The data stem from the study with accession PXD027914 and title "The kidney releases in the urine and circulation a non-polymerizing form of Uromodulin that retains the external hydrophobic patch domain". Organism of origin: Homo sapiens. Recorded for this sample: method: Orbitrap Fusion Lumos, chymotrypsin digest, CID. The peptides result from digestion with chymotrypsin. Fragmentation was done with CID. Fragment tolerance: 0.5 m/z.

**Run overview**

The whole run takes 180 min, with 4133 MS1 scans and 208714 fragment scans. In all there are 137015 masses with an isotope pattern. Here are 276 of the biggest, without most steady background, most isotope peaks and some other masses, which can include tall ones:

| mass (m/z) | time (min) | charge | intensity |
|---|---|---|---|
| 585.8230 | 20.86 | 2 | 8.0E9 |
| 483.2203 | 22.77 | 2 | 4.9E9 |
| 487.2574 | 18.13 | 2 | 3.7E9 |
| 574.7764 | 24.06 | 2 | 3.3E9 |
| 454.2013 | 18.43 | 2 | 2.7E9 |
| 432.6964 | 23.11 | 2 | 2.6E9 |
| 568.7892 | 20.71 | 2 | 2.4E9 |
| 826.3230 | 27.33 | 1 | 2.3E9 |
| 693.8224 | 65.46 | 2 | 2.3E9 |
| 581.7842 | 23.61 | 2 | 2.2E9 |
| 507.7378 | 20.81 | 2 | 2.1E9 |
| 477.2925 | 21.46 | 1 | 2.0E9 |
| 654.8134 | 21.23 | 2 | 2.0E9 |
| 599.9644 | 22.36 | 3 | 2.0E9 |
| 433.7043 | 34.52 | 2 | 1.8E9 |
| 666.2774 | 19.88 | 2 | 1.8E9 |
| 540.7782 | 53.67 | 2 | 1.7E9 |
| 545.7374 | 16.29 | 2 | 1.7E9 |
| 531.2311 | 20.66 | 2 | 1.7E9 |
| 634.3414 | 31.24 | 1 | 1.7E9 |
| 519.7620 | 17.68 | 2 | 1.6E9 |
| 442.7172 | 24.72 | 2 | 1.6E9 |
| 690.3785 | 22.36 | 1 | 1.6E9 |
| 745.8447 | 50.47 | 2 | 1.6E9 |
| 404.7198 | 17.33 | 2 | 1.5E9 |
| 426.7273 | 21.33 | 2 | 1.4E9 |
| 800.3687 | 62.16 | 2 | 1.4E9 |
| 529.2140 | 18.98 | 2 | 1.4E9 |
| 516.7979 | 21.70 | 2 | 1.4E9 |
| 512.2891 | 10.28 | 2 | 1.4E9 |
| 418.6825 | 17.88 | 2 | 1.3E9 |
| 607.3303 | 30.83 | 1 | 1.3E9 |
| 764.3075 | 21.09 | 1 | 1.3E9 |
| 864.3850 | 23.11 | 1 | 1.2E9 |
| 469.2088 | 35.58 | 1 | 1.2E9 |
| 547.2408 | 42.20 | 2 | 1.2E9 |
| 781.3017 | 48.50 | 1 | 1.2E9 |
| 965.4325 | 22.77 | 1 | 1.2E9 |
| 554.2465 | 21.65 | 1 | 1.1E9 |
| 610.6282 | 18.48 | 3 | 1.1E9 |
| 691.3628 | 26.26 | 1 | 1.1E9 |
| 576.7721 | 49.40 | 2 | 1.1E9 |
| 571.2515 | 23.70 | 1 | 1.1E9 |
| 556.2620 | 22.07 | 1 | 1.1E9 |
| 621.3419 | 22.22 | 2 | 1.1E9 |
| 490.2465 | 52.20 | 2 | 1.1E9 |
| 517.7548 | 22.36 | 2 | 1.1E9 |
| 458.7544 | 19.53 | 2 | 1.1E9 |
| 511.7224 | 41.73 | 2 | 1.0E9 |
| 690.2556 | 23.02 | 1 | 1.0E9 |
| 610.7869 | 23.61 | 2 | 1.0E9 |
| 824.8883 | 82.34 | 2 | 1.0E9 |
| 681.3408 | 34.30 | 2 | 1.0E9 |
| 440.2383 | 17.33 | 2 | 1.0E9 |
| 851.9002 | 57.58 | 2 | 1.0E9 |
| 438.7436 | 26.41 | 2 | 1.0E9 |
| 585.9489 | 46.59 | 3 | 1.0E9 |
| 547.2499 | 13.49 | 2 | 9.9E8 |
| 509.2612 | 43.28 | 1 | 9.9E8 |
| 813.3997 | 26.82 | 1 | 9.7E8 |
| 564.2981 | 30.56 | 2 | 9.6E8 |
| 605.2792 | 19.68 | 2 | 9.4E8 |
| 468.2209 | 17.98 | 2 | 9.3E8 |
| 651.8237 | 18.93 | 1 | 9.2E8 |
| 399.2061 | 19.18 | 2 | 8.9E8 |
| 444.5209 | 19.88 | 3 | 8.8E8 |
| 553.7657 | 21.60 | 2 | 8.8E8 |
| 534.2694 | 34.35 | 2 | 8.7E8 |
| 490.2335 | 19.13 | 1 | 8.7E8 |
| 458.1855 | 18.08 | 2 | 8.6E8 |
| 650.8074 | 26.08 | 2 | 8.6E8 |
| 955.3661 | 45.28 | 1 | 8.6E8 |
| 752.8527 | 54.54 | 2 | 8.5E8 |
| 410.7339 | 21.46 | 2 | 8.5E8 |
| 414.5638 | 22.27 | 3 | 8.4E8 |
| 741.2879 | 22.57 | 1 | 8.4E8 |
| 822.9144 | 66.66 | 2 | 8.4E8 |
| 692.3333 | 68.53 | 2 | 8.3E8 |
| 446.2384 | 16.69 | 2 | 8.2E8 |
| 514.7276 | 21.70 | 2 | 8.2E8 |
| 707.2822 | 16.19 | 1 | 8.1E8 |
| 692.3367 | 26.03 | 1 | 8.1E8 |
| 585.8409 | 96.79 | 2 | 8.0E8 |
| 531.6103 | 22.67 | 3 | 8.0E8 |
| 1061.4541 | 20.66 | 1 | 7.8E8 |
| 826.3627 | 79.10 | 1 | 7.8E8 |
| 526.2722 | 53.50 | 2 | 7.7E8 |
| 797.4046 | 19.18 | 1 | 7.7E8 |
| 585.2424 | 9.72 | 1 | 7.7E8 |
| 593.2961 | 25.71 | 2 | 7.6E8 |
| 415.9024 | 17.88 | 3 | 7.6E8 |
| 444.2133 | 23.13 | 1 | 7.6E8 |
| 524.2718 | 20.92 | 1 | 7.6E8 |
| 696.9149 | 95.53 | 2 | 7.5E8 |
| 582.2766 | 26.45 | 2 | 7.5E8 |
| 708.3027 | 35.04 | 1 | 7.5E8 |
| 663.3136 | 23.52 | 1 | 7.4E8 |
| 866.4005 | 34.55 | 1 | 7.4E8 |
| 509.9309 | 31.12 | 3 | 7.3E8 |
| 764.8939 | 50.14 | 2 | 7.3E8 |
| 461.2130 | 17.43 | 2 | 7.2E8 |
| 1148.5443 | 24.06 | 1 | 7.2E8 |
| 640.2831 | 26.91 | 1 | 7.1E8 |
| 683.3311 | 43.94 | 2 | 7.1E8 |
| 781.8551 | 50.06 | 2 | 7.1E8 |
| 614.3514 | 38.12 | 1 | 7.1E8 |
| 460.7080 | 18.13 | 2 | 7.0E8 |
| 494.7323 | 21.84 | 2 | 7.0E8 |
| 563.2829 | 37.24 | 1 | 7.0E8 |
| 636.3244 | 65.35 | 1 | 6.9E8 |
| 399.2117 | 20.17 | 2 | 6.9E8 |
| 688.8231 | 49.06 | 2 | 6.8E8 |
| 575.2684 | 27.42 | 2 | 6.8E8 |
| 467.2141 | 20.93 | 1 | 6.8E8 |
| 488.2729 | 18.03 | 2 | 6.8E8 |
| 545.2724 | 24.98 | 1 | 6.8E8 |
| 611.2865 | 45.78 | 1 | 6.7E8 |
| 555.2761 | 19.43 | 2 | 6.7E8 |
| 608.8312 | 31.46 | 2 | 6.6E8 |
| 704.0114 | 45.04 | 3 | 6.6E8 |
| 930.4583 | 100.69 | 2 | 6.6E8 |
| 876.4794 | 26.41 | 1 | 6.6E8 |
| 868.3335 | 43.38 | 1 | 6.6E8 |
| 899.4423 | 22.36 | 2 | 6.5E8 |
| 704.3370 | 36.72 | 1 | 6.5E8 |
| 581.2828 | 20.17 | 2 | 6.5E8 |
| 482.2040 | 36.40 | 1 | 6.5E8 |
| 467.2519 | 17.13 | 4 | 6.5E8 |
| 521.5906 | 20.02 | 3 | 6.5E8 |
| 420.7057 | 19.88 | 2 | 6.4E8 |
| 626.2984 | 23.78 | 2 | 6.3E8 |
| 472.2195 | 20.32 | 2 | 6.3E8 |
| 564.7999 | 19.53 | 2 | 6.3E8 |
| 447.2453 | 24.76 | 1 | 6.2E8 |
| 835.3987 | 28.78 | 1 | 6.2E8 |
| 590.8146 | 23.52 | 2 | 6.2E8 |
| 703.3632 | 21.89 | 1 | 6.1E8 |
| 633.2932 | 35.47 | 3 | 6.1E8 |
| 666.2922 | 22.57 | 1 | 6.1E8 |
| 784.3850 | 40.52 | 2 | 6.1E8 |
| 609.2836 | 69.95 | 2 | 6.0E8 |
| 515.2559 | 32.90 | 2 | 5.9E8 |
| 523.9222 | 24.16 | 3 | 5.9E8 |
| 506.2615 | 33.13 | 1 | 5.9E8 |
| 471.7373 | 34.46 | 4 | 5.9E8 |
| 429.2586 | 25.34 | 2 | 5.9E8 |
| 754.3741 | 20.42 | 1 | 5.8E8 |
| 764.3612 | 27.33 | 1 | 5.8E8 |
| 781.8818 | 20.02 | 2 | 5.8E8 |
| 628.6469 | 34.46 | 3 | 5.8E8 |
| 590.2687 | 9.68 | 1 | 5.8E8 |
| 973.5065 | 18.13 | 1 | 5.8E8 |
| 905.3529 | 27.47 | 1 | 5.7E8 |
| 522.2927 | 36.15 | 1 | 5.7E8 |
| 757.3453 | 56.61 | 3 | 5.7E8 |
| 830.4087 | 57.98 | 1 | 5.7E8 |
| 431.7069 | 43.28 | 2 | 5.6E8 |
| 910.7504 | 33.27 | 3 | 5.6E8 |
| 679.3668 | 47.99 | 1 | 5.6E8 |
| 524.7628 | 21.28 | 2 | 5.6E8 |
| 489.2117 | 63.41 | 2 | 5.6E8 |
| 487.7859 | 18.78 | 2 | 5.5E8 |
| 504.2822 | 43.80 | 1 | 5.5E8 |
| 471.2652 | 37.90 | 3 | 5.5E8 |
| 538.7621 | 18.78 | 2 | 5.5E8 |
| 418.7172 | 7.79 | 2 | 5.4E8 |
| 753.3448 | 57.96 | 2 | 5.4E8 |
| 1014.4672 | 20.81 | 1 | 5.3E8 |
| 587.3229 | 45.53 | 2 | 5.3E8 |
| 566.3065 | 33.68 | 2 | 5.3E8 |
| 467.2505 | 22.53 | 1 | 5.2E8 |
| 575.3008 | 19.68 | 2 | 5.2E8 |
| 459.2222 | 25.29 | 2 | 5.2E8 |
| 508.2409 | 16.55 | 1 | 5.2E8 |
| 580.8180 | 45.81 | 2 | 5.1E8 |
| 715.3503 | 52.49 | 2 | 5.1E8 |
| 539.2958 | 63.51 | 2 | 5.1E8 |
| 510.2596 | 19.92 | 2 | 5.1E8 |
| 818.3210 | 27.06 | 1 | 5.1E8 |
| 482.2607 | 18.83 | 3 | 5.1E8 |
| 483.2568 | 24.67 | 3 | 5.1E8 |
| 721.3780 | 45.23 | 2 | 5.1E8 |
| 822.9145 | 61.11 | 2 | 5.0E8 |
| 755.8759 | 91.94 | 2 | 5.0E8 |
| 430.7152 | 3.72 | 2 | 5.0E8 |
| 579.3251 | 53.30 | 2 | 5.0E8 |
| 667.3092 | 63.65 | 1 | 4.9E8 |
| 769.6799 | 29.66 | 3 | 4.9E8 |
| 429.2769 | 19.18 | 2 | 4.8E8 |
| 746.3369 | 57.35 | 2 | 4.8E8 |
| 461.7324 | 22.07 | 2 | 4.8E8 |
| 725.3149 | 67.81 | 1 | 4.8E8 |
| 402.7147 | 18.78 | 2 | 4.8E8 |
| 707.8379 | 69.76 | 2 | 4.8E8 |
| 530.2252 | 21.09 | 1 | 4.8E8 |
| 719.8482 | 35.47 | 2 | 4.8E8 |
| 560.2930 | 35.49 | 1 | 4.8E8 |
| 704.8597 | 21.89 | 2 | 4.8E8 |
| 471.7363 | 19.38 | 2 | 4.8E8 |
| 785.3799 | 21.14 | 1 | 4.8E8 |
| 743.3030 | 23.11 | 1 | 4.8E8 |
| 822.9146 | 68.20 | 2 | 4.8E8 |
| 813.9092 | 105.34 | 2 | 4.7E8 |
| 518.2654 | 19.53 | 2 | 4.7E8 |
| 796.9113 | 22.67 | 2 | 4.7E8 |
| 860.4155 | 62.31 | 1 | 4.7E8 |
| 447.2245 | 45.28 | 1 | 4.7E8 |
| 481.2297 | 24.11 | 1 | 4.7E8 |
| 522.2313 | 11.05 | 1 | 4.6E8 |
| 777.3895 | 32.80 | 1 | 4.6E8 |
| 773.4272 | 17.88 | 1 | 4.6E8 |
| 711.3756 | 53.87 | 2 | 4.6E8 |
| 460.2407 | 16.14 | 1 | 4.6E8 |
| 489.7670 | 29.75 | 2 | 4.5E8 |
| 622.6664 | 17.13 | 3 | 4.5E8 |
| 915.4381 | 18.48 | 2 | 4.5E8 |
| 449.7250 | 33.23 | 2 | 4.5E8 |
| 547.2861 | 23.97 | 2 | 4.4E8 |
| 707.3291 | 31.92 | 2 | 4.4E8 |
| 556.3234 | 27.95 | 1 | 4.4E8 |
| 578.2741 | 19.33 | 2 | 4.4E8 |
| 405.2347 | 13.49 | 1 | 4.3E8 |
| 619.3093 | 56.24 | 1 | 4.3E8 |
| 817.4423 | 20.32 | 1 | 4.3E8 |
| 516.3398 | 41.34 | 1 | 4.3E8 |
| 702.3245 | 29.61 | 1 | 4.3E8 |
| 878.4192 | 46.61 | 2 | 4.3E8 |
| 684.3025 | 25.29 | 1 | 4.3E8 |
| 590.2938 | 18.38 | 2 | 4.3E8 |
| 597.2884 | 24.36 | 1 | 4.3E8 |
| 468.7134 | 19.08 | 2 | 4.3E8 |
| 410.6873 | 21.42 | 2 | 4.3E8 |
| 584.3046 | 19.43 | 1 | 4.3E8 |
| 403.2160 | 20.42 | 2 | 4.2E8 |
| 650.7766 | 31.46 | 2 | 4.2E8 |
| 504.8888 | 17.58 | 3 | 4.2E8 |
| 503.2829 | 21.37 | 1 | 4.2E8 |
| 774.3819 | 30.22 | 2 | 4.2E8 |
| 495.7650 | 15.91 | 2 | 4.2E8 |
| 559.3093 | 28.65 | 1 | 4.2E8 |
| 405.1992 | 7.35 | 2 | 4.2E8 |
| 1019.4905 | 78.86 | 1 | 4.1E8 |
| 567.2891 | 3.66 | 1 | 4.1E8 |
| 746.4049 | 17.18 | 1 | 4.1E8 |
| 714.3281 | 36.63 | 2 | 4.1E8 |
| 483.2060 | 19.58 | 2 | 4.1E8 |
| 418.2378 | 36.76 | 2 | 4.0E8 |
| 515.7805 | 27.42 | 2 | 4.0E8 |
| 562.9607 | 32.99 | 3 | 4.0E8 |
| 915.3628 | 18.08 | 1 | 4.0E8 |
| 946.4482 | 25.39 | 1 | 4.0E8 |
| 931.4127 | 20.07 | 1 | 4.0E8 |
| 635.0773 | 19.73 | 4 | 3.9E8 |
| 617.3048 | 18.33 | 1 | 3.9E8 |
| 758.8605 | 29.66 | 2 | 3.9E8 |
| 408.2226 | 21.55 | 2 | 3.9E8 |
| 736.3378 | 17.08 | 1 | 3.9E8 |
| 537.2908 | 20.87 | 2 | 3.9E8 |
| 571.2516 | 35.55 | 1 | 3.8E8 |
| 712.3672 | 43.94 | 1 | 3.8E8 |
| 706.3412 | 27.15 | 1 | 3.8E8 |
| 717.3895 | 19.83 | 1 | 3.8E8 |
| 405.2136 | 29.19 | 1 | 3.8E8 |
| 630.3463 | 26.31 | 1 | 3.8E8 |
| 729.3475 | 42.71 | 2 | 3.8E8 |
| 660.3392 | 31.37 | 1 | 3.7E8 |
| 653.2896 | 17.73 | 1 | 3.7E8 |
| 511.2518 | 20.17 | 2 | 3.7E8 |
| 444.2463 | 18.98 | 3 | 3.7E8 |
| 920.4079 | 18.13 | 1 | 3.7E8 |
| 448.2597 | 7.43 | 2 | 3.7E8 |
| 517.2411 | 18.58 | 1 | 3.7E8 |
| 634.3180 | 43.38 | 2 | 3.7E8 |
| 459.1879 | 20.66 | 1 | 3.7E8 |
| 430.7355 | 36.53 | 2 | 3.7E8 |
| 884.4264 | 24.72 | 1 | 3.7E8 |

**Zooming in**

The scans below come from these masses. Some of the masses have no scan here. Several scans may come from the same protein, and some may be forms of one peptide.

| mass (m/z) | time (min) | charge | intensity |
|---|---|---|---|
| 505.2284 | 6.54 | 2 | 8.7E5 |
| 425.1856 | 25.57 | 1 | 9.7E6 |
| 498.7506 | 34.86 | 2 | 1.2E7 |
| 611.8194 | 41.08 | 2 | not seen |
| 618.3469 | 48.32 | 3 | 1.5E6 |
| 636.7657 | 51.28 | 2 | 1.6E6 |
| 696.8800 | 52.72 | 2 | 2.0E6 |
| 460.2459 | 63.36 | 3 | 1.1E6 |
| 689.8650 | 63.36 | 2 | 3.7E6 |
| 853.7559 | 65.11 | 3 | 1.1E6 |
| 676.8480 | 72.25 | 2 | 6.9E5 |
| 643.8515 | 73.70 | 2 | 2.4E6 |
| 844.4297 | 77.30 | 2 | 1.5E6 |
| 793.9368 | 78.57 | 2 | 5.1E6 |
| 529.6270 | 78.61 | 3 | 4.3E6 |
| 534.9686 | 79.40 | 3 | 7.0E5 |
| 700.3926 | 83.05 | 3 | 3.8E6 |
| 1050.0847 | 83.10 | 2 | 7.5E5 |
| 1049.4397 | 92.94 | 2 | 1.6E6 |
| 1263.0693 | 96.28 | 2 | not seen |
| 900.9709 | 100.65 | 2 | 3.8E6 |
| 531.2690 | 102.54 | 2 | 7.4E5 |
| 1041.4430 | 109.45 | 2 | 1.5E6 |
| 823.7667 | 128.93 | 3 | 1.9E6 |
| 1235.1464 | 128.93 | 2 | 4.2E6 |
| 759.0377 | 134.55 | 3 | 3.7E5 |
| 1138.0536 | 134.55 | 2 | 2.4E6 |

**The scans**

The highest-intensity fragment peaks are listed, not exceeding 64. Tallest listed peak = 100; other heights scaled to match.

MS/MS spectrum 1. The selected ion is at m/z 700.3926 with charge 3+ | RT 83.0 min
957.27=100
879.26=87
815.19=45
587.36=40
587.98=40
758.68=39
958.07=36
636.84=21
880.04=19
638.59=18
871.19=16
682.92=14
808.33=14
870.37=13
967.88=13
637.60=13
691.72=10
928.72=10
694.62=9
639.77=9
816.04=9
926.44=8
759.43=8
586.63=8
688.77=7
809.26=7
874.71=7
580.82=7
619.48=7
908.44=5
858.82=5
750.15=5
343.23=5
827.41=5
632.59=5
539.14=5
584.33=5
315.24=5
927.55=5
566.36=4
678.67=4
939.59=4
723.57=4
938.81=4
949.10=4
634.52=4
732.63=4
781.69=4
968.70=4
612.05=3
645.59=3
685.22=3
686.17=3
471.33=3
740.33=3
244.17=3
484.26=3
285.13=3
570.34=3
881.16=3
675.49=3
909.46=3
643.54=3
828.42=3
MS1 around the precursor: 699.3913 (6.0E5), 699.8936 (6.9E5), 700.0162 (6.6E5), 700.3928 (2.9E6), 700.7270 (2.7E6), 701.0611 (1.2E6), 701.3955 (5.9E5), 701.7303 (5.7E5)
Annotated peaks:
y11++	587.36
y12++ +V	636.84
y14++ +QD	758.68
y15++ +L	815.19
y16++ +Q	879.26
y17++ +V	928.72
y18++ +G	957.27
y18+++	638.59
b3 +SVG	244.17
b4 +V	343.23
b5 +Q	471.33
b6 +L	584.33
b8 +QD	827.41
b9 +V	926.44
b13++	682.92
b19++	967.88
b6-H2O	566.36
b9-H2O	908.44
b8 isotope	828.42
b9 isotope	927.55
Putative IDs:
- SVGVQLQDVPRGQVVKGSVF | confident
From: Complement C4-A (C4A, P0C0L4) (or a close relative)

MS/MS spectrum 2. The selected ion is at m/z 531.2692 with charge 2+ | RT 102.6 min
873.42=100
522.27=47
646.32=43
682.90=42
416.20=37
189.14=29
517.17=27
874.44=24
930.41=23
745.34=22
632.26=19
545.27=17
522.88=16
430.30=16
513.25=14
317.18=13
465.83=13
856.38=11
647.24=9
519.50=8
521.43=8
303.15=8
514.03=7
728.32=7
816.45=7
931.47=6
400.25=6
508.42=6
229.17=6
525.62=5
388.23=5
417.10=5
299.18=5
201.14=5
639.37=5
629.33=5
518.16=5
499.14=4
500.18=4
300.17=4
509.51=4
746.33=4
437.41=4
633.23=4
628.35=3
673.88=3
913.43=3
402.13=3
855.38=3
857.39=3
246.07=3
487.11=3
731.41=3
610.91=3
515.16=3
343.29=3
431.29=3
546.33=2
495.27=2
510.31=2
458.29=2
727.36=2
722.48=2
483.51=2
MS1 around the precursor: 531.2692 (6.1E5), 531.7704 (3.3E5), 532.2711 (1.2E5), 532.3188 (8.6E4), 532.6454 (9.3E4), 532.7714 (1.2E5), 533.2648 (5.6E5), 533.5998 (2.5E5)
Annotated peaks:
y2 +GL	189.14
y3 +Q	317.18
y4 +L	430.30
y5 +D	545.27
y6 +T	646.32
y8 +GI	816.45
b2 +NM	246.07
b3 +G	303.15
b4 +I	416.20
b5 +T	517.17
b6 +D	632.26
b7 +L	745.34
b8 +Q	873.42
b9 +G	930.41
y3-H2O	299.18
y6-H2O	628.35
y6-NH3	629.33
b2-NH3	229.17
b5-H2O	499.14
b7-H2O	727.36
b7-NH3	728.32
b8-H2O	855.38
b8-NH3	856.38
b9-NH3	913.43
a4	388.23
p-H2O++	522.27
b4 isotope	417.10
y4 isotope	431.29
b5 isotope	518.16
y5 isotope	546.33
b6 isotope	633.23
y6 isotope	647.24
b7 isotope	746.33
b8-NH3 isotope	857.39
b8 isotope	874.44
b9 isotope	931.47
Putative IDs:
- NMGITDLQGL | confident
From: Complement C4-A (C4A, P0C0L4) (or a close relative)

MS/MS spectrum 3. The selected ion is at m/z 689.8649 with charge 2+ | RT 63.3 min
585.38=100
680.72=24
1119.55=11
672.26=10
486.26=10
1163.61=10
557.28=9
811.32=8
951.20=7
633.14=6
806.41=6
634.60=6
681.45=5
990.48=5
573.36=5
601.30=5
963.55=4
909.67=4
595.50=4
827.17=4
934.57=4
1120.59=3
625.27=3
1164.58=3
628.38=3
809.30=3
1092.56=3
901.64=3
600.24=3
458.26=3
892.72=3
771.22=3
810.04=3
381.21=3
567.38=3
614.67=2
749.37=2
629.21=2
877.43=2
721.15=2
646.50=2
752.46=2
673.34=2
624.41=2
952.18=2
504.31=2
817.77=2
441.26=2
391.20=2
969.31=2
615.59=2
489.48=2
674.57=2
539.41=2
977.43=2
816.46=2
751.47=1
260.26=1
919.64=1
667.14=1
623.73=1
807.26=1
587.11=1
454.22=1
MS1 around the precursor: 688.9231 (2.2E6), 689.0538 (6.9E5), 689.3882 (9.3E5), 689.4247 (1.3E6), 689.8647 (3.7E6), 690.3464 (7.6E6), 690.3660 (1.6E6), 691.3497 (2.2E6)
Annotated peaks:
y5	573.36
y8 +FQD	963.55
y9 +E	1092.56
y10 +A	1163.61
y11++ +K	646.50
b7	806.41
b8 +A	877.43
b9 +L	990.48
b10 +E	1119.55
p-H2O++	680.72
b7 isotope	807.26
b10 isotope	1120.59
y10 isotope	1164.58
Putative IDs:
- SKAEFQDALEKL | confident
From: Complement C4-A (C4A, P0C0L4) (or a close relative)

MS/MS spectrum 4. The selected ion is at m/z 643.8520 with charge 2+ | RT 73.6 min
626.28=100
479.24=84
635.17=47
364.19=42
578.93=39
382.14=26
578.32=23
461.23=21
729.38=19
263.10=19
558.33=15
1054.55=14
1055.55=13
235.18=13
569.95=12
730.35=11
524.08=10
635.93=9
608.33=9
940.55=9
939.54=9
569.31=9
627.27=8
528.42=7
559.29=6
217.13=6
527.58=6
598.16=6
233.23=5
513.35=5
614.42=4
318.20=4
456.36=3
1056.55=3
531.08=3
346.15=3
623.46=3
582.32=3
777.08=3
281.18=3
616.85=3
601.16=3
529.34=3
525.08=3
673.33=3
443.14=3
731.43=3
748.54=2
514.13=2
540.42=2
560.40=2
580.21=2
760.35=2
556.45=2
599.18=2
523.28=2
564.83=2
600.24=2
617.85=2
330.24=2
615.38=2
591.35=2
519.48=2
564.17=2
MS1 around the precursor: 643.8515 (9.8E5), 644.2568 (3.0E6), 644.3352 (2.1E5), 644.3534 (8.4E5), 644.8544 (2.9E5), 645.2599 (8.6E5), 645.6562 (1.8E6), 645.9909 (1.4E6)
Annotated peaks:
y2 +TL	233.23
y4 +LD	461.23
y5 +P	558.33
y6 +D	673.33
y7 +S	760.35
b4	456.36
b6 +AS	614.42
b7 +D	729.38
b9 +PL	939.54
b10 +D	1054.55
b11++ +T	578.32
y3-H2O	330.24
p-H2O++	635.17
y5 isotope	559.29
b6 isotope	615.38
b7 isotope	730.35
Putative IDs:
- VRVTASDPLDTL | confident
From: Complement C4-A (C4A, P0C0L4) (or a close relative)

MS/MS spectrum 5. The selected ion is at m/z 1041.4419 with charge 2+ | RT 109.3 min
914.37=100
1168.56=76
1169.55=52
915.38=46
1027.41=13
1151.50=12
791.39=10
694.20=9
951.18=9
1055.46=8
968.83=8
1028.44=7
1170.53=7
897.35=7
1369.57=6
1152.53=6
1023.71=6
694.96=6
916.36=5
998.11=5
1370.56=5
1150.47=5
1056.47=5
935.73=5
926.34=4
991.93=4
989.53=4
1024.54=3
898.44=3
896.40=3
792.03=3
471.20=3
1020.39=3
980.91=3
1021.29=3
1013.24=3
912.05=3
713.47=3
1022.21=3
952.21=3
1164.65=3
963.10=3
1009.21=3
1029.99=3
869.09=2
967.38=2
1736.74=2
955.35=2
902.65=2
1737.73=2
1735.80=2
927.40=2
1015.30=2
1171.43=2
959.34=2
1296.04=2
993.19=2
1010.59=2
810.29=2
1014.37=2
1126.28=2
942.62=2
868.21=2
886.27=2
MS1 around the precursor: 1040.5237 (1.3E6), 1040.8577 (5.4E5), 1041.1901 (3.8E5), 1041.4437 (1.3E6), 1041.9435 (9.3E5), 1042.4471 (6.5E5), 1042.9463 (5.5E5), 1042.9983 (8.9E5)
Annotated peaks:
y8	914.37
y9 +I	1027.41
y12 +PNM	1369.57
b7	713.47
b8 +P	810.29
b10 +NM	1055.46
b11 +I	1168.56
y8-NH3	897.35
b11-H2O	1150.47
b11-NH3	1151.50
y8-NH3 isotope	898.44
y8 isotope	915.38
y9 isotope	1028.44
b10 isotope	1056.47
b11-NH3 isotope	1152.53
b11 isotope	1169.55
y12 isotope	1370.56
Putative IDs:
- EIPGNSDPNMIPDGDFNSY | tentative
From: Complement C4-A (C4A, P0C0L4) (or a close relative), if the peptide is right

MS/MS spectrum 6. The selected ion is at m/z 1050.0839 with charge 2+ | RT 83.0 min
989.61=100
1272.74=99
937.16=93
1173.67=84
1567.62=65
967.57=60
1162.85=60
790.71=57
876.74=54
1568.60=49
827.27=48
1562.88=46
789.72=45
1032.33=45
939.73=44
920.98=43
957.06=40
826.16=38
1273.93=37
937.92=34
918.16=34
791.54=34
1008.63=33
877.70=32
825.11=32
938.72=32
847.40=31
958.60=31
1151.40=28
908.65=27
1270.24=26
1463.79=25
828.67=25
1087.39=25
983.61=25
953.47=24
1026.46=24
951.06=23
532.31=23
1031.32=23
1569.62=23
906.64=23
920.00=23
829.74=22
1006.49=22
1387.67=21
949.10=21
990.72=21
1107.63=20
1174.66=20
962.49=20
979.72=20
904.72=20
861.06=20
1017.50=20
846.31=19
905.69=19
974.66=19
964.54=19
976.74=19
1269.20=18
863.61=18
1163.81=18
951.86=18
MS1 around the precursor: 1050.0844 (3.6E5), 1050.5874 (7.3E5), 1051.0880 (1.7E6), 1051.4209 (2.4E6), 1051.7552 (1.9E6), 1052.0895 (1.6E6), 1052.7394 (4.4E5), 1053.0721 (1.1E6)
Annotated peaks:
y8	863.61
y11 +PRG	1173.67
y12 +V	1272.74
y13 +D	1387.67
y18++	957.06
b14	1463.79
b15 +V	1562.88
b18++ +KGS	918.16
b19++ +V	967.57
b10-NH3 or y19++	1006.49
y11 isotope	1174.66
y12 isotope	1273.93
Putative IDs:
- SVGVQLQDVPRGQVVKGSVF | confident
From: Complement C4-A (C4A, P0C0L4) (or a close relative)

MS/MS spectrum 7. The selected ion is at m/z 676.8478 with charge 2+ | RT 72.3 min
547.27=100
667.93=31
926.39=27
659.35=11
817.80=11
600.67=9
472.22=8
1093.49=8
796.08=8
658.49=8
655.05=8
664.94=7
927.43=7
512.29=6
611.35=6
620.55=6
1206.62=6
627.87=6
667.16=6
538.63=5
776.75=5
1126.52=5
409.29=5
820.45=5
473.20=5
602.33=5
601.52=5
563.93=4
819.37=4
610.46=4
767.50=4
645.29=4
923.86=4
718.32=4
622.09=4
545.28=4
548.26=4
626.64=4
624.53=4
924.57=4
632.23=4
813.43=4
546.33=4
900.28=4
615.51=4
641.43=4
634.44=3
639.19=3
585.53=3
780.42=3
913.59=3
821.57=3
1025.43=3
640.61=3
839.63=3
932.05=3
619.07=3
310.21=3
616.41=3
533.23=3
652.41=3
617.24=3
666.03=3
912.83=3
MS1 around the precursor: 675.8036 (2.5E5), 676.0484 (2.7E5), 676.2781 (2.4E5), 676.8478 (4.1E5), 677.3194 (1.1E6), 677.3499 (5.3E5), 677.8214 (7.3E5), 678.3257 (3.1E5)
Annotated peaks:
y8	926.39
y9 +V	1025.43
y10 +T	1126.52
b7	718.32
b11	1206.62
b3-H2O	310.21
b4-H2O	409.29
b8-H2O	813.43
p-H2O++	667.93
y8 isotope	927.43
Putative IDs:
- ILTVPGHLDEMQ | confident
From: Complement C4-A (C4A, P0C0L4) (or a close relative)

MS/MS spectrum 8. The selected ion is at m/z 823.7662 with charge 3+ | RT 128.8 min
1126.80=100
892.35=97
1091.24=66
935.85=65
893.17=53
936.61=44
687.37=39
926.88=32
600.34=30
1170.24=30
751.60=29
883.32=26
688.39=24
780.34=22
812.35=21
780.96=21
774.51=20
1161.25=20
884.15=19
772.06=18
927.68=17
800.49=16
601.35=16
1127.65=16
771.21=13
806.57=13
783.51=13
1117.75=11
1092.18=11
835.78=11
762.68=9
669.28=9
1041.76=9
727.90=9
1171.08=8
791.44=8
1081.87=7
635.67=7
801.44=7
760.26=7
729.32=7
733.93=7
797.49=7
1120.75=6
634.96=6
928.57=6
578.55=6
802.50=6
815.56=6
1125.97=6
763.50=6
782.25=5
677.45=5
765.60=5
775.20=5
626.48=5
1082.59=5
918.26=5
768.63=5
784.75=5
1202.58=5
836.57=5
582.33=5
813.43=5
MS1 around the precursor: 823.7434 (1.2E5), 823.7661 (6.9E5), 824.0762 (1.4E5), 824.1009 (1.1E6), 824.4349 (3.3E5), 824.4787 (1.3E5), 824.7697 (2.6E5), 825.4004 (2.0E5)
Annotated peaks:
y7	600.34
y8 +S	687.37
y9 +L	800.49
b7	729.32
b17++	835.78
b18++ +L	892.35
b19++ +S	935.85
y7-H2O	582.33
y8-H2O	669.28
y9 isotope	801.44
Putative IDs:
- VRVTASDPLDTLGSEGALSPGGVASL | fairly confident
From: Complement C4-A (C4A, P0C0L4) (or a close relative)

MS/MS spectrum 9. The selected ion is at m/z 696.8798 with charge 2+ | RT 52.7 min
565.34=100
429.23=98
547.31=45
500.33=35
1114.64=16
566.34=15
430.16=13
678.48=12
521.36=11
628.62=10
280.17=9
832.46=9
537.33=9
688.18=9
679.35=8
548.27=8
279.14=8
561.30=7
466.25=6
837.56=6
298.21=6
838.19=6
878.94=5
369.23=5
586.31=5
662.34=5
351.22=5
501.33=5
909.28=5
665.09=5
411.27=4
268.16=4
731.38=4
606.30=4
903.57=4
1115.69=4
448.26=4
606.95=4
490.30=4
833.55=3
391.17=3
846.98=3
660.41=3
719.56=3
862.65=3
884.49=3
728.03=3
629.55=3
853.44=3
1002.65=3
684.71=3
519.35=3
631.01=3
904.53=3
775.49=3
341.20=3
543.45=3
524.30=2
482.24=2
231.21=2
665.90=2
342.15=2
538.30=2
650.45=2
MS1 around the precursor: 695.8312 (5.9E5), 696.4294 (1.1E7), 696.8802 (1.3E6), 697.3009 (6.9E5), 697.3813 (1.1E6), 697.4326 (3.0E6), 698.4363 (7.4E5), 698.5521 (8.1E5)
Annotated peaks:
y2 +PY	279.14
y5 +PGK	561.30
y6 +T	662.34
y7 +I	775.49
y8 +K	903.57
y9 +V	1002.65
b3 +NFE	391.17
b4 +V	490.30
b6 +KI	731.38
b7 +T	832.46
b10 +PGK	1114.64
p-H2O++	688.18
b7 isotope	833.55
y8 isotope	904.53
b10 isotope	1115.69
Putative IDs:
- NFEVKITPGKPY | fairly confident
From: Complement C4-A (C4A, P0C0L4) (or a close relative)

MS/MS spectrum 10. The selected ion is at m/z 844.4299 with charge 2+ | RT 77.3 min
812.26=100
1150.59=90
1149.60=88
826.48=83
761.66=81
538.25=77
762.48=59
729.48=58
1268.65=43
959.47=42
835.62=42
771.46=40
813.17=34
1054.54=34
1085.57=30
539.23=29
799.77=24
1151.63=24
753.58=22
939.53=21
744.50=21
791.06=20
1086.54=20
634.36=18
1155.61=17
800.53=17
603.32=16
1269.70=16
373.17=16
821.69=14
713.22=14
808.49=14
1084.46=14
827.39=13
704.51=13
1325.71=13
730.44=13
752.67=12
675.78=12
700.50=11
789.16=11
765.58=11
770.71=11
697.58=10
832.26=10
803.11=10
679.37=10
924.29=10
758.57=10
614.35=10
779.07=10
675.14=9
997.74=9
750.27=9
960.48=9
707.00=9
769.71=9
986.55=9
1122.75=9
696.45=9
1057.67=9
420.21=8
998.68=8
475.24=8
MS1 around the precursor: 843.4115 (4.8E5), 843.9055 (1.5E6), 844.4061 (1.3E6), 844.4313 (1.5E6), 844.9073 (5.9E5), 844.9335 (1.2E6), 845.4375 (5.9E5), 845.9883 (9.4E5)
Compared with scan 4, this peptide measures about 401.16 Da heavier. Recurring here: that scan's b6, b7, b9 and b10. Shifted by that mass: that scan's y2 to 634.36 (y7 here), y5 to 959.47 (y10 here).
Annotated peaks:
y5	420.21
y7 +TL	634.36
y10 +PLD	959.47
b6	614.35
b7 +D	729.48
b8 +P	826.48
b9 +L	939.53
b10 +D	1054.54
b11 +T	1155.61
b12 +L	1268.65
b13 +G	1325.71
b14++ +S	707.00
b15++ +E	771.46
b8-H2O	808.49
p-H2O++	835.62
b7 isotope	730.44
b8 isotope	827.39
y10 isotope	960.48
b12 isotope	1269.70
Putative IDs:
- VRVTASDPLDTLGSEGA | confident
From: Complement C4-A (C4A, P0C0L4) (or a close relative)

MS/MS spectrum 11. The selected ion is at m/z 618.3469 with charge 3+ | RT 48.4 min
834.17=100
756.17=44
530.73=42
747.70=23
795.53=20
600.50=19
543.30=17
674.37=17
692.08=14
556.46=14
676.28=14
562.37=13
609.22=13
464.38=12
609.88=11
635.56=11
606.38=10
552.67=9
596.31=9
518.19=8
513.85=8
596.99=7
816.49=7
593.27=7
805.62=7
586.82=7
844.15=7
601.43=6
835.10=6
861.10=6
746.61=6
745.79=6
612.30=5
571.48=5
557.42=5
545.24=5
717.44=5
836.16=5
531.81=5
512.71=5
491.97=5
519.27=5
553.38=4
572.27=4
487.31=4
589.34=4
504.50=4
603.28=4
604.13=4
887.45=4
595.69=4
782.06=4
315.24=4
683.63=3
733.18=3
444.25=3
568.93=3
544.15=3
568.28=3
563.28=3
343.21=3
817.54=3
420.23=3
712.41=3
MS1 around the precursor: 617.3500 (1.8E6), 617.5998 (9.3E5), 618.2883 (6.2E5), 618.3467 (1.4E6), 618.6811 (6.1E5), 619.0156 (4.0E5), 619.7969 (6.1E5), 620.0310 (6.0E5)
Relative to scan 1, this peptide measures about 246.14 Da lighter. Shared peaks include that scan's b4. Moved by the same mass, divided by the ion's charge: that scan's y11++ to 464.38 (y9++ here), y12++ to 513.85 (y10++ here), y14++ to 635.56 (y12++ here), y15++ to 692.08 (y13++ here), y16++ to 756.17 (y14++ here).
Annotated peaks:
y7	674.37
y9++ +PR	464.38
y10++ +V	513.85
y12++ +QD	635.56
y13++ +L	692.08
y14++ +Q	756.17
y16++ +GV	834.17
b4	343.21
b7 +QLQ	712.41
y11-H2O++	562.37
b12-H2O++	609.88
y16+++ or a6	556.46
Putative IDs:
- SVGVQLQDVPRGQVVKGS | confident
From: Complement C4-A (C4A, P0C0L4) (or a close relative)

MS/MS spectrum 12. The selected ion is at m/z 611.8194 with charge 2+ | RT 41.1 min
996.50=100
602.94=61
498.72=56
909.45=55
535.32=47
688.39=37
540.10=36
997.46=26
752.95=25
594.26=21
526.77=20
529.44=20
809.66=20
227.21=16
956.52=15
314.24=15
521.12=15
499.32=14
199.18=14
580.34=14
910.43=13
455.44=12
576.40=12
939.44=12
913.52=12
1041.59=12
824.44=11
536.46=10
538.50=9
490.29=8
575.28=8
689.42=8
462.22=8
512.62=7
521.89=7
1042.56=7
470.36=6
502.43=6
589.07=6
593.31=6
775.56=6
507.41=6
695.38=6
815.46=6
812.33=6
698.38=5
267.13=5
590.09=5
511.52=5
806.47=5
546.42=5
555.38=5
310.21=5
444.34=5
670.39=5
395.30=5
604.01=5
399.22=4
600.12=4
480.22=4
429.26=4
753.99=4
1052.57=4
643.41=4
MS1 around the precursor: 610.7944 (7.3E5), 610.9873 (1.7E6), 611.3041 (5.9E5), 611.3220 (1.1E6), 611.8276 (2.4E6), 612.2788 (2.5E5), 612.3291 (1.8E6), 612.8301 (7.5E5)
Annotated peaks:
y2 +TF	267.13
y3 +K	395.30
y5 +GK	580.34
y6 +D	695.38
y7 +E	824.44
y8 +D	939.44
y9 +L	1052.57
y9++	526.77
b4	399.22
b6 +ED	643.41
b9 +GKK	956.52
b10++ +T	529.44
y7-H2O	806.47
p-H2O++	602.94
Putative IDs:
- GLLDEDGKKTF | confident
From: Complement C4-A (C4A, P0C0L4) (or a close relative)

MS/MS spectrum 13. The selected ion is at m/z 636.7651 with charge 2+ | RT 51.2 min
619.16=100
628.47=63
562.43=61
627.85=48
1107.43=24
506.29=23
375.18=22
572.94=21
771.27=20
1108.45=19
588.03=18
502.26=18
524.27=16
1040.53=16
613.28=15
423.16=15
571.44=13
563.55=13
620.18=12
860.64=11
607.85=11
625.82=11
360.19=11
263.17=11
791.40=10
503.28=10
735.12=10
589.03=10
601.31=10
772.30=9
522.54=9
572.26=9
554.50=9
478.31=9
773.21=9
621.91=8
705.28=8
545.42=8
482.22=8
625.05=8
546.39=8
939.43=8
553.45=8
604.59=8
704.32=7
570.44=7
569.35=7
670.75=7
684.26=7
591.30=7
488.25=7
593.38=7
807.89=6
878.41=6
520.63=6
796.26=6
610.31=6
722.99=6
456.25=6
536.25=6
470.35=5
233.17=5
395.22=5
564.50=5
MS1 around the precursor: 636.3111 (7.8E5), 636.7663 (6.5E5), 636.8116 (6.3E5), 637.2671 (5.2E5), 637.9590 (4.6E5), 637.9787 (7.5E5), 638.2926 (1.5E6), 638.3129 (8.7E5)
Annotated peaks:
y3 +TQF	395.22
y4 +S	482.22
y5 +S	569.35
y6 +N[+0.9840]	684.26
y7 +S	771.27
b5	502.26
b7 +SN[+0.9840]	704.32
b8 +S	791.40
b9 +S	878.41
b11 +TQ	1107.43
p-H2O++	627.85
y7 isotope	772.30
b11 isotope	1108.45
Putative IDs:
- SDGLESN[+0.9840]SSTQF | confident
From: Complement C4-A (C4A, P0C0L4) (or a close relative)

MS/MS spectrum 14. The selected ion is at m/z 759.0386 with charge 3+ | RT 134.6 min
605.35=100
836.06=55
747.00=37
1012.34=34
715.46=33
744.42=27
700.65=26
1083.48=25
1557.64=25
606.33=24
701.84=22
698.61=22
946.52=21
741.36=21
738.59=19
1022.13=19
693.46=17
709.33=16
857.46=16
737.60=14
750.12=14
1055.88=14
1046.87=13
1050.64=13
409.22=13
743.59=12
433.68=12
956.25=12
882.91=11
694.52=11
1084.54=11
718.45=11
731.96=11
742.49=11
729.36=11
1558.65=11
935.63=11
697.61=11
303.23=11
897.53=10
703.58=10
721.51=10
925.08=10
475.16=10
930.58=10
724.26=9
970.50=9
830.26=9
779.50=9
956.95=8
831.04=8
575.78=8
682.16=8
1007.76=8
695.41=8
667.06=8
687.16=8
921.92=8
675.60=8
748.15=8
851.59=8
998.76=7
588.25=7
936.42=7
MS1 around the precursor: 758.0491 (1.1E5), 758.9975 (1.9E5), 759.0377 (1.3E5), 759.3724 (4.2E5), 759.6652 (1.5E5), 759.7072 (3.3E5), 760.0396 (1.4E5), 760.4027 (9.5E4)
Annotated peaks:
y3 +RSF	409.22
y5 +PV	605.35
y5++	303.23
y6 +I	718.45
b7	857.46
b8 +L	970.50
b9 +I	1083.48
b13	1557.64
b13++	779.50
b14++ +I	836.06
b17++ +PVR	1012.34
b18++ +S	1055.88
b6-H2O	724.26
b16-H2O++	925.08
y5 isotope	606.33
b9 isotope	1084.54
b13 isotope	1558.65
Putative IDs:
- EILQEEDLIDEDDIPVRSF | confident
From: Complement C4-A (C4A, P0C0L4) (or a close relative)

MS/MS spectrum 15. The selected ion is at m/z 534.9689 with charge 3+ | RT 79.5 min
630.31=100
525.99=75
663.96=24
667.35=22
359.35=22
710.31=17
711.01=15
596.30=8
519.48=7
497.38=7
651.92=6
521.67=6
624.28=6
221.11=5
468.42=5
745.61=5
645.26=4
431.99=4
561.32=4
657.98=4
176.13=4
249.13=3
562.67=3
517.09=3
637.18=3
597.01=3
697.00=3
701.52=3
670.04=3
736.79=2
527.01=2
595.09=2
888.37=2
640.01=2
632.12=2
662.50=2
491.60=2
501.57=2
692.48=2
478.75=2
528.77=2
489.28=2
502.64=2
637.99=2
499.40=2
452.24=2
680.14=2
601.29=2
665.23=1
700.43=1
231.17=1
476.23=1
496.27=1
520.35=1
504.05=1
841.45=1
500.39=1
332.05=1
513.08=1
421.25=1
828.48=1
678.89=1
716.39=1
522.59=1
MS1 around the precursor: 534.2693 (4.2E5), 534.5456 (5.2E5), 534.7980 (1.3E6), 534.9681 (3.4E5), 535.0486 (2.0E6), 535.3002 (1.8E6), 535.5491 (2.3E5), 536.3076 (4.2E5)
Annotated peaks:
y5	561.32
y6 +T	662.50
y11++	640.01
y12++ +N	697.00
y13++ +P	745.61
Putative IDs:
- LPNFEVKITPGKPY | fairly confident
From: Complement C4-A (C4A, P0C0L4) (or a close relative)

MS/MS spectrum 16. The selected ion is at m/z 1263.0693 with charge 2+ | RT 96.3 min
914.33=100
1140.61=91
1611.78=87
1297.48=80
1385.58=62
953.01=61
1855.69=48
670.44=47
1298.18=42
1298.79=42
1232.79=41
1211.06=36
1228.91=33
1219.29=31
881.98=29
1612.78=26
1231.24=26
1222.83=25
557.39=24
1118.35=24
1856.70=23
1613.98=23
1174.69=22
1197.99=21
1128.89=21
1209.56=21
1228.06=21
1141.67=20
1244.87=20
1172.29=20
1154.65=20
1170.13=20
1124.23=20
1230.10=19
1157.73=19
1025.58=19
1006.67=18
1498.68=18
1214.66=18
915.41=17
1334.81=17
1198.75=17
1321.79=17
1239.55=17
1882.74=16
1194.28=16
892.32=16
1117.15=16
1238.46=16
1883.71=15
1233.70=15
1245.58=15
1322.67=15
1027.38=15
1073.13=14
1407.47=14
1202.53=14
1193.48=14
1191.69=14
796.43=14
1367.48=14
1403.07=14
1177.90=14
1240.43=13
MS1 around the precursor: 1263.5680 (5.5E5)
Annotated peaks:
y8	914.33
y9 +I	1027.38
y12 +PNM[+15.9949]	1385.58
y17	1855.69
b5	557.39
b6 +I	670.44
b10	1025.58
b11 +D	1140.61
b14 +PNM[+15.9949]	1498.68
b15 +I	1611.78
a8	796.43
y8 isotope	915.41
b11 isotope	1141.67
b15 isotope	1612.78
y17 isotope	1856.70
Putative IDs:
- GRTLEIPGNSDPNM[+15.9949]IPDGDFNSY | fairly confident
From: Complement C4-A (C4A, P0C0L4) (or a close relative)

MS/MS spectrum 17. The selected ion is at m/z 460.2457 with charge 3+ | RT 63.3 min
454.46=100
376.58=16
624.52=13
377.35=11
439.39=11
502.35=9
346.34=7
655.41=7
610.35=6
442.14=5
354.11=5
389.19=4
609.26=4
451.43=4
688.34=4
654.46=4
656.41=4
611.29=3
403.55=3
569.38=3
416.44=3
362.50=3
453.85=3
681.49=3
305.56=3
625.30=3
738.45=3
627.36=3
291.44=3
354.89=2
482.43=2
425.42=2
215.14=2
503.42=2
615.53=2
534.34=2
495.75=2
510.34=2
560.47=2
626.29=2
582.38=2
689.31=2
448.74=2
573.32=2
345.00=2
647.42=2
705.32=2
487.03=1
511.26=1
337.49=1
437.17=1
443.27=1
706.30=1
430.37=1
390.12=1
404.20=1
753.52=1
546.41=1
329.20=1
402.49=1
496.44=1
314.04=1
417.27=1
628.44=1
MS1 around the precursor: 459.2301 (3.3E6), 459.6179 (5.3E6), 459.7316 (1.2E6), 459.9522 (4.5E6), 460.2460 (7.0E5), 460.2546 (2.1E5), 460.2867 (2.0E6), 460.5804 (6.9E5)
Annotated peaks:
y3 +EKL	389.19
y4 +L	502.35
y6 +DA	688.34
y8++ +FQ	482.43
b6++	346.34
b8++ +DA	439.39
b9++ +L	495.75
b11++ +EK	624.52
p-H2O+++	454.46
y3 isotope	390.12
y4 isotope	503.42
y6 isotope	689.31
Putative IDs:
- SKAEFQDALEKL | confident
From: Complement C4-A (C4A, P0C0L4) (or a close relative)

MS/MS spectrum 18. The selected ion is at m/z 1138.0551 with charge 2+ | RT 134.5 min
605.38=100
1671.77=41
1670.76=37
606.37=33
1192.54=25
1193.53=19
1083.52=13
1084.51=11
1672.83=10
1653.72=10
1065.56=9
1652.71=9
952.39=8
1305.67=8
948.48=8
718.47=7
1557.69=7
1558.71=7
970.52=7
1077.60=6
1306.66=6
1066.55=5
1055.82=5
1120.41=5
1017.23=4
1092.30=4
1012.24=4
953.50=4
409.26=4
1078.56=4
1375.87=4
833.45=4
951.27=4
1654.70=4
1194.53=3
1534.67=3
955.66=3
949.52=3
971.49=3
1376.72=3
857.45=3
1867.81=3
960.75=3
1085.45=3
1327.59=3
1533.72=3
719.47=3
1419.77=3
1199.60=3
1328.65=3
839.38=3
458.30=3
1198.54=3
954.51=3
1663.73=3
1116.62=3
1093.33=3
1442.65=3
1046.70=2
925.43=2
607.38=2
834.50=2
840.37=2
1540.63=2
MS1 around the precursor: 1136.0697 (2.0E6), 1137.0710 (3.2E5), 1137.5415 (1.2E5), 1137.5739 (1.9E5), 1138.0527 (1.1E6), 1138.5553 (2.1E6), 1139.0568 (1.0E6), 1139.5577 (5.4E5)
Same neutral mass as scan 14, in a different charge state and at about the same time. Shared peaks include scan 14's b7, b8, b9, b13, y3, y5 and y6.
Annotated peaks:
y3 +RSF	409.26
y5 +PV	605.38
y6 +I	718.47
y7 +D	833.45
y8 +D	948.48
y9 +E	1077.60
y10 +D	1192.54
y11 +I	1305.67
y13 +DL	1533.72
y17++	1017.23
b7	857.45
b8 +L	970.52
b9 +I	1083.52
b10 +D	1198.54
b11 +E	1327.59
b12 +D	1442.65
b13 +D	1557.69
b14 +I	1670.76
b7-H2O	839.38
b8-H2O	952.39
b9-H2O	1065.56
b13-NH3	1540.63
b14-H2O	1652.71
b14-NH3	1653.72
y5 isotope	606.37
y6 isotope	719.47
y7 isotope	834.50
y8 isotope	949.52
b8 isotope	971.49
y9 isotope	1078.56
b9 isotope	1084.51
y10 isotope	1193.53
y11 isotope	1306.66
b11 isotope	1328.65
y13 isotope	1534.67
b13 isotope	1558.71
b14-NH3 isotope	1654.70
b14 isotope	1671.77
Putative IDs:
- EILQEEDLIDEDDIPVRSF | confident
From: Complement C4-A (C4A, P0C0L4) (or a close relative)

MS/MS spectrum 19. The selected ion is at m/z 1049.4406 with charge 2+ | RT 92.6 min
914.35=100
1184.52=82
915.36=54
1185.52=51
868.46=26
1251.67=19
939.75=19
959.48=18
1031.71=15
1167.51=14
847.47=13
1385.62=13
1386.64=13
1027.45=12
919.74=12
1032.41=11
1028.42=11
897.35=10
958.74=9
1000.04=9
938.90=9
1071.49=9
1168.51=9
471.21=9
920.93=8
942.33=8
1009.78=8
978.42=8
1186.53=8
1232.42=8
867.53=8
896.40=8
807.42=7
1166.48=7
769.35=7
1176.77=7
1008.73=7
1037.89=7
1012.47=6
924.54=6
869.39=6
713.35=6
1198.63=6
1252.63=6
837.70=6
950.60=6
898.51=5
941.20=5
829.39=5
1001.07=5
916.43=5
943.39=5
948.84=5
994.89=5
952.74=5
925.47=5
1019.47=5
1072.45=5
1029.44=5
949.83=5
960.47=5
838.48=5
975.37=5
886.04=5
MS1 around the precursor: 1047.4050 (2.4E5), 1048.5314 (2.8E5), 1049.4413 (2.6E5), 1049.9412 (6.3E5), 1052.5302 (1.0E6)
Relative to scan 16, the neutral mass is about 427.26 Da lighter. Recurring here: scan 16's y8, y9 and y12. Shifted by that mass: scan 16's b11 to 713.35 (b7 here), b14 to 1071.49 (b10 here), b15 to 1184.52 (b11 here).
Annotated peaks:
y8	914.35
y9 +I	1027.45
y12 +PNM[+15.9949]	1385.62
b7	713.35
b9 +PN	924.54
b10 +M[+15.9949]	1071.49
b11 +I	1184.52
y8-NH3	897.35
b11-H2O	1166.48
b11-NH3	1167.51
y8-NH3 isotope	898.51
y8 isotope	915.36
b10 isotope	1072.45
b11-NH3 isotope	1168.51
b11 isotope	1185.52
y12 isotope	1386.64
Putative IDs:
- EIPGNSDPNM[+15.9949]IPDGDFNSY | tentative
From: Complement C4-A (C4A, P0C0L4) (or a close relative), if the peptide is right

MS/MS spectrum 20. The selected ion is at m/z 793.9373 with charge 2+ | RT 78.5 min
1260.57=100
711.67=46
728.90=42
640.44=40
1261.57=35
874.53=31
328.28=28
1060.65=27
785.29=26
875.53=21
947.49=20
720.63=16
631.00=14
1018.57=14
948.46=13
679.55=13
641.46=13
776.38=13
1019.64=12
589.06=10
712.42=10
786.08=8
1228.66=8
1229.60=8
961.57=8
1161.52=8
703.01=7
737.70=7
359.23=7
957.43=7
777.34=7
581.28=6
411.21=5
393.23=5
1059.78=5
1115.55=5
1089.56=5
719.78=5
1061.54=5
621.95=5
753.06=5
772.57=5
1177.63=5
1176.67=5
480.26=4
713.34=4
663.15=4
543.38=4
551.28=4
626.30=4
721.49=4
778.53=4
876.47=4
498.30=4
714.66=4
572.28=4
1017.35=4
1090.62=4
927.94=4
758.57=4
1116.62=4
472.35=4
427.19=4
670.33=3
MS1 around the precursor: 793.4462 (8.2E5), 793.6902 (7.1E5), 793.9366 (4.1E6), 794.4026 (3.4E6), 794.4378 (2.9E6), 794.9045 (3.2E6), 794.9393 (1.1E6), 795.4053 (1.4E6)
Annotated peaks:
y3 +ARL	359.23
y4 +I	472.35
y5 +A	543.38
y6 +P	640.44
y8 +PH	874.53
y9 +S	961.57
y10 +G	1018.57
y11 +A	1089.56
y12 +S	1176.67
y12++	589.06
b4	411.21
b5 +S	498.30
b7 +AG	626.30
b8 +S	713.34
b10 +PH	947.49
b12 +PA	1115.55
b13 +I	1228.66
b4-H2O	393.23
b5-H2O	480.26
b6-H2O	551.28
y6 isotope	641.46
y8 isotope	875.53
b10 isotope	948.46
y10 isotope	1019.64
y11 isotope	1090.62
b12 isotope	1116.62
b13 isotope	1229.60
Putative IDs:
- [-17.0265]-QLSVSAGSPHPAIARL | confident
From: Complement C4-A (C4A, P0C0L4) (or a close relative)

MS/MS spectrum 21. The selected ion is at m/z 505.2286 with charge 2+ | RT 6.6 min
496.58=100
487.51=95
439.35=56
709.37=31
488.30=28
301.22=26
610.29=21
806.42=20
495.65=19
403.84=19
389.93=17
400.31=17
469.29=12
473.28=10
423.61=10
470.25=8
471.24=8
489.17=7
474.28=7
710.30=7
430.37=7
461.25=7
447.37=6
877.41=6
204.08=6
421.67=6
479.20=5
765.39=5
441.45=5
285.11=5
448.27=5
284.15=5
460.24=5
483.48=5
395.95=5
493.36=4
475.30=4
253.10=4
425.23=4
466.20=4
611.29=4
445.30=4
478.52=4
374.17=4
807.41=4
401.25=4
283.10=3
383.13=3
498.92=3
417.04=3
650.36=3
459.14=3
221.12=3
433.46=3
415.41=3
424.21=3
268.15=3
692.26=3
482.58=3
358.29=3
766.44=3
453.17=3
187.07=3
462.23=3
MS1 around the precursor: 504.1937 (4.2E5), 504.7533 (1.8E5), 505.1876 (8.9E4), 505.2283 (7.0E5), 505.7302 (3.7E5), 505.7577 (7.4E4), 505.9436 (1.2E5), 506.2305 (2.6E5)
Annotated peaks:
y2 +AN	204.08
y4 +PV	400.31
y7 +GDH	709.37
y8++ +H	423.61
b2 +YH	301.22
b3 +G	358.29
b4 +D	473.28
b5 +H	610.29
b7 +PV	806.42
b7++	403.84
b8 +A	877.41
b8++	439.35
b2-H2O	283.10
p-H2O++	496.58
y4 isotope	401.25
b5 isotope	611.29
y7 isotope	710.30
b7 isotope	807.41
Putative IDs:
- YHGDHPVAN | confident
From: Complement C4-A (C4A, P0C0L4) (or a close relative)

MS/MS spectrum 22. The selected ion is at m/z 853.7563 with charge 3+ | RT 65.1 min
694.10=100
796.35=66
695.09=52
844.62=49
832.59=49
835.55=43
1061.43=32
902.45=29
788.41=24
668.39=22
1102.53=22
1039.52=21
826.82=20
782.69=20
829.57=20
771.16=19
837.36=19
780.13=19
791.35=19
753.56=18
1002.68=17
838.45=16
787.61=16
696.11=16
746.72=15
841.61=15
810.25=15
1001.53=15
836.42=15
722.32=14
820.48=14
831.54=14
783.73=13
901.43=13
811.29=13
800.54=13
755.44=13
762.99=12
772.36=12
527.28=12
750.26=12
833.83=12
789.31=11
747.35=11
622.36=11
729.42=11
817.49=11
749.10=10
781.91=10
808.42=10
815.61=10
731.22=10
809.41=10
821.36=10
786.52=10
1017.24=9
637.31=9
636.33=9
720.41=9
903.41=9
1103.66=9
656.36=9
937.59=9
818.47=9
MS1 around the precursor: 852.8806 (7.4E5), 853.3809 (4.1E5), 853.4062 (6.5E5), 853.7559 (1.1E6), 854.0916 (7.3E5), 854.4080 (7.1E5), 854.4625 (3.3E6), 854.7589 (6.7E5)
Annotated peaks:
y5	527.28
y6 +E	656.36
y7 +V	755.44
y8 +M[+15.9949]	902.45
y9 +V	1001.53
y10 +T	1102.53
y18++	1002.68
b11++	622.36
b13++ +TI	729.42
b14++ +T	780.13
b15++ +V	829.57
b18++ +M[+15.9949]VE	1017.24
y8 isotope	903.41
y10 isotope	1103.66
Putative IDs:
- ALDQKMRPSTDTITVM[+15.9949]VENSHGL | fairly confident
From: Complement C4-A (C4A, P0C0L4) (or a close relative)

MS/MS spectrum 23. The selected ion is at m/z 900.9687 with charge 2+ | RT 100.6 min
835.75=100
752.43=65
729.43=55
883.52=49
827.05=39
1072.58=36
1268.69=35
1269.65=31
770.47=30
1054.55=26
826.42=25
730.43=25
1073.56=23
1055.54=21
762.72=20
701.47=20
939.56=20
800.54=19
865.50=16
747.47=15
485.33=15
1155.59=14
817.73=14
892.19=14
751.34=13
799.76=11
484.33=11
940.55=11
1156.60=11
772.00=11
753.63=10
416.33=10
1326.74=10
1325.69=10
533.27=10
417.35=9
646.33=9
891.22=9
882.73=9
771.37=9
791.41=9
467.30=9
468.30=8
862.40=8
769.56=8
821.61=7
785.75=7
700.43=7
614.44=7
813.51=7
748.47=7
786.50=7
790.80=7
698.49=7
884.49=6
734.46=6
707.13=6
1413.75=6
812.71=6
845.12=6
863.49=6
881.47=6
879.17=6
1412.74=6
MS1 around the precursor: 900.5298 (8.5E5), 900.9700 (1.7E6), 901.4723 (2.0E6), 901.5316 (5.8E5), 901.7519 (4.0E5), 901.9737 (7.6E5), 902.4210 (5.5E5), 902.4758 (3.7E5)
Against scan 10, this peptide measures about 113.08 Da heavier. The peaks in common include scan 10's b6, b7, b8, b9, b10, b11, b12 and b13. Moved by the same mass: that scan's y5 to 533.27 (y6 here), y7 to 747.47 (y8 here), y10 to 1072.58 (y11 here).
Annotated peaks:
y6	533.27
y7 +L	646.33
y8 +T	747.47
y9 +D	862.40
y11 +PL	1072.58
b6	614.44
b7 +D	729.43
b8 +P	826.42
b9 +L	939.56
b10 +D	1054.55
b11 +T	1155.59
b12 +L	1268.69
b13 +G	1325.69
b14 +S	1412.74
b17++ +EGA	835.75
a7	701.47
p-H2O++	892.19
b7 isotope	730.43
y8 isotope	748.47
b9 isotope	940.55
b10 isotope	1055.54
y11 isotope	1073.56
b11 isotope	1156.60
b12 isotope	1269.65
b14 isotope	1413.75
Putative IDs:
- VRVTASDPLDTLGSEGAL | confident
From: Complement C4-A (C4A, P0C0L4) (or a close relative)

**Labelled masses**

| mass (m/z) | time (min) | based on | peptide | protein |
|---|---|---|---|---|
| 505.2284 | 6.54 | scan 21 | YHGDHPVAN | C4A (or a close relative) |
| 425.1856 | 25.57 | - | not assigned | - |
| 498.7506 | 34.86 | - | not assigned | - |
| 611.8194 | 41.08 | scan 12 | GLLDEDGKKTF | C4A (or a close relative) |
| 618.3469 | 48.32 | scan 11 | SVGVQLQDVPRGQVVKGS | C4A (or a close relative) |
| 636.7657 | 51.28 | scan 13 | SDGLESN[+0.9840]SSTQF | C4A (or a close relative) |
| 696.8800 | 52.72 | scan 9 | NFEVKITPGKPY | C4A (or a close relative) |
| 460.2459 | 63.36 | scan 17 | SKAEFQDALEKL | C4A (or a close relative) |
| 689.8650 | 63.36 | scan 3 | SKAEFQDALEKL | C4A (or a close relative) |
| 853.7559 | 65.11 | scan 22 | ALDQKMRPSTDTITVM[+15.9949]VENSHGL | C4A (or a close relative) |
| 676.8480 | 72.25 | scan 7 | ILTVPGHLDEMQ | C4A (or a close relative) |
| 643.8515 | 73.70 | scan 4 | VRVTASDPLDTL | C4A (or a close relative) |
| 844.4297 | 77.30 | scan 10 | VRVTASDPLDTLGSEGA | C4A (or a close relative) |
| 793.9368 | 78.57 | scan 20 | [-17.0265]-QLSVSAGSPHPAIARL | C4A (or a close relative) |
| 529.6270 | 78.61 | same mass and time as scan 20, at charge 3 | [-17.0265]-QLSVSAGSPHPAIARL | C4A (or a close relative) |
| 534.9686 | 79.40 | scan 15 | LPNFEVKITPGKPY | C4A (or a close relative) |
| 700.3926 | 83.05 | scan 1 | SVGVQLQDVPRGQVVKGSVF | C4A (or a close relative) |
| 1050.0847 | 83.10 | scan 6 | SVGVQLQDVPRGQVVKGSVF | C4A (or a close relative) |
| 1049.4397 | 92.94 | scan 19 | EIPGNSDPNM[+15.9949]IPDGDFNSY (uncertain) | C4A (or a close relative), if the peptide is right |
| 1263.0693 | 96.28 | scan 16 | GRTLEIPGNSDPNM[+15.9949]IPDGDFNSY | C4A (or a close relative) |
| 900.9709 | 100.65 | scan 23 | VRVTASDPLDTLGSEGAL | C4A (or a close relative) |
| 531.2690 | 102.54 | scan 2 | NMGITDLQGL | C4A (or a close relative) |
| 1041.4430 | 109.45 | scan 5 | EIPGNSDPNMIPDGDFNSY (uncertain) | C4A (or a close relative), if the peptide is right |
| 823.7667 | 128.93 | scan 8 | VRVTASDPLDTLGSEGALSPGGVASL | C4A (or a close relative) |
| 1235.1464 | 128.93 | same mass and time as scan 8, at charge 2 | VRVTASDPLDTLGSEGALSPGGVASL | C4A (or a close relative) |
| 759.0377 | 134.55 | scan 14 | EILQEEDLIDEDDIPVRSF | C4A (or a close relative) |
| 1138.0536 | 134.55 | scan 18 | EILQEEDLIDEDDIPVRSF | C4A (or a close relative) |

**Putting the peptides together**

- Scans 1, 2, 3, 4, 6, 7, 8, 9, 10, 11, 12, 13, 14, 15, 16, 17, 18, 20, 21, 22 and 23: 18 peptides of Complement C4-A (C4A, P0C0L4). These scans cover residues 38-57, 162-184, 220-231, 238-263, 285-295, 315-336, 445-460, 548-556, 759-777 and 955-1003 of its 1744 residues. Each could also come from a close relative. Scans 5 and 19 may belong here too.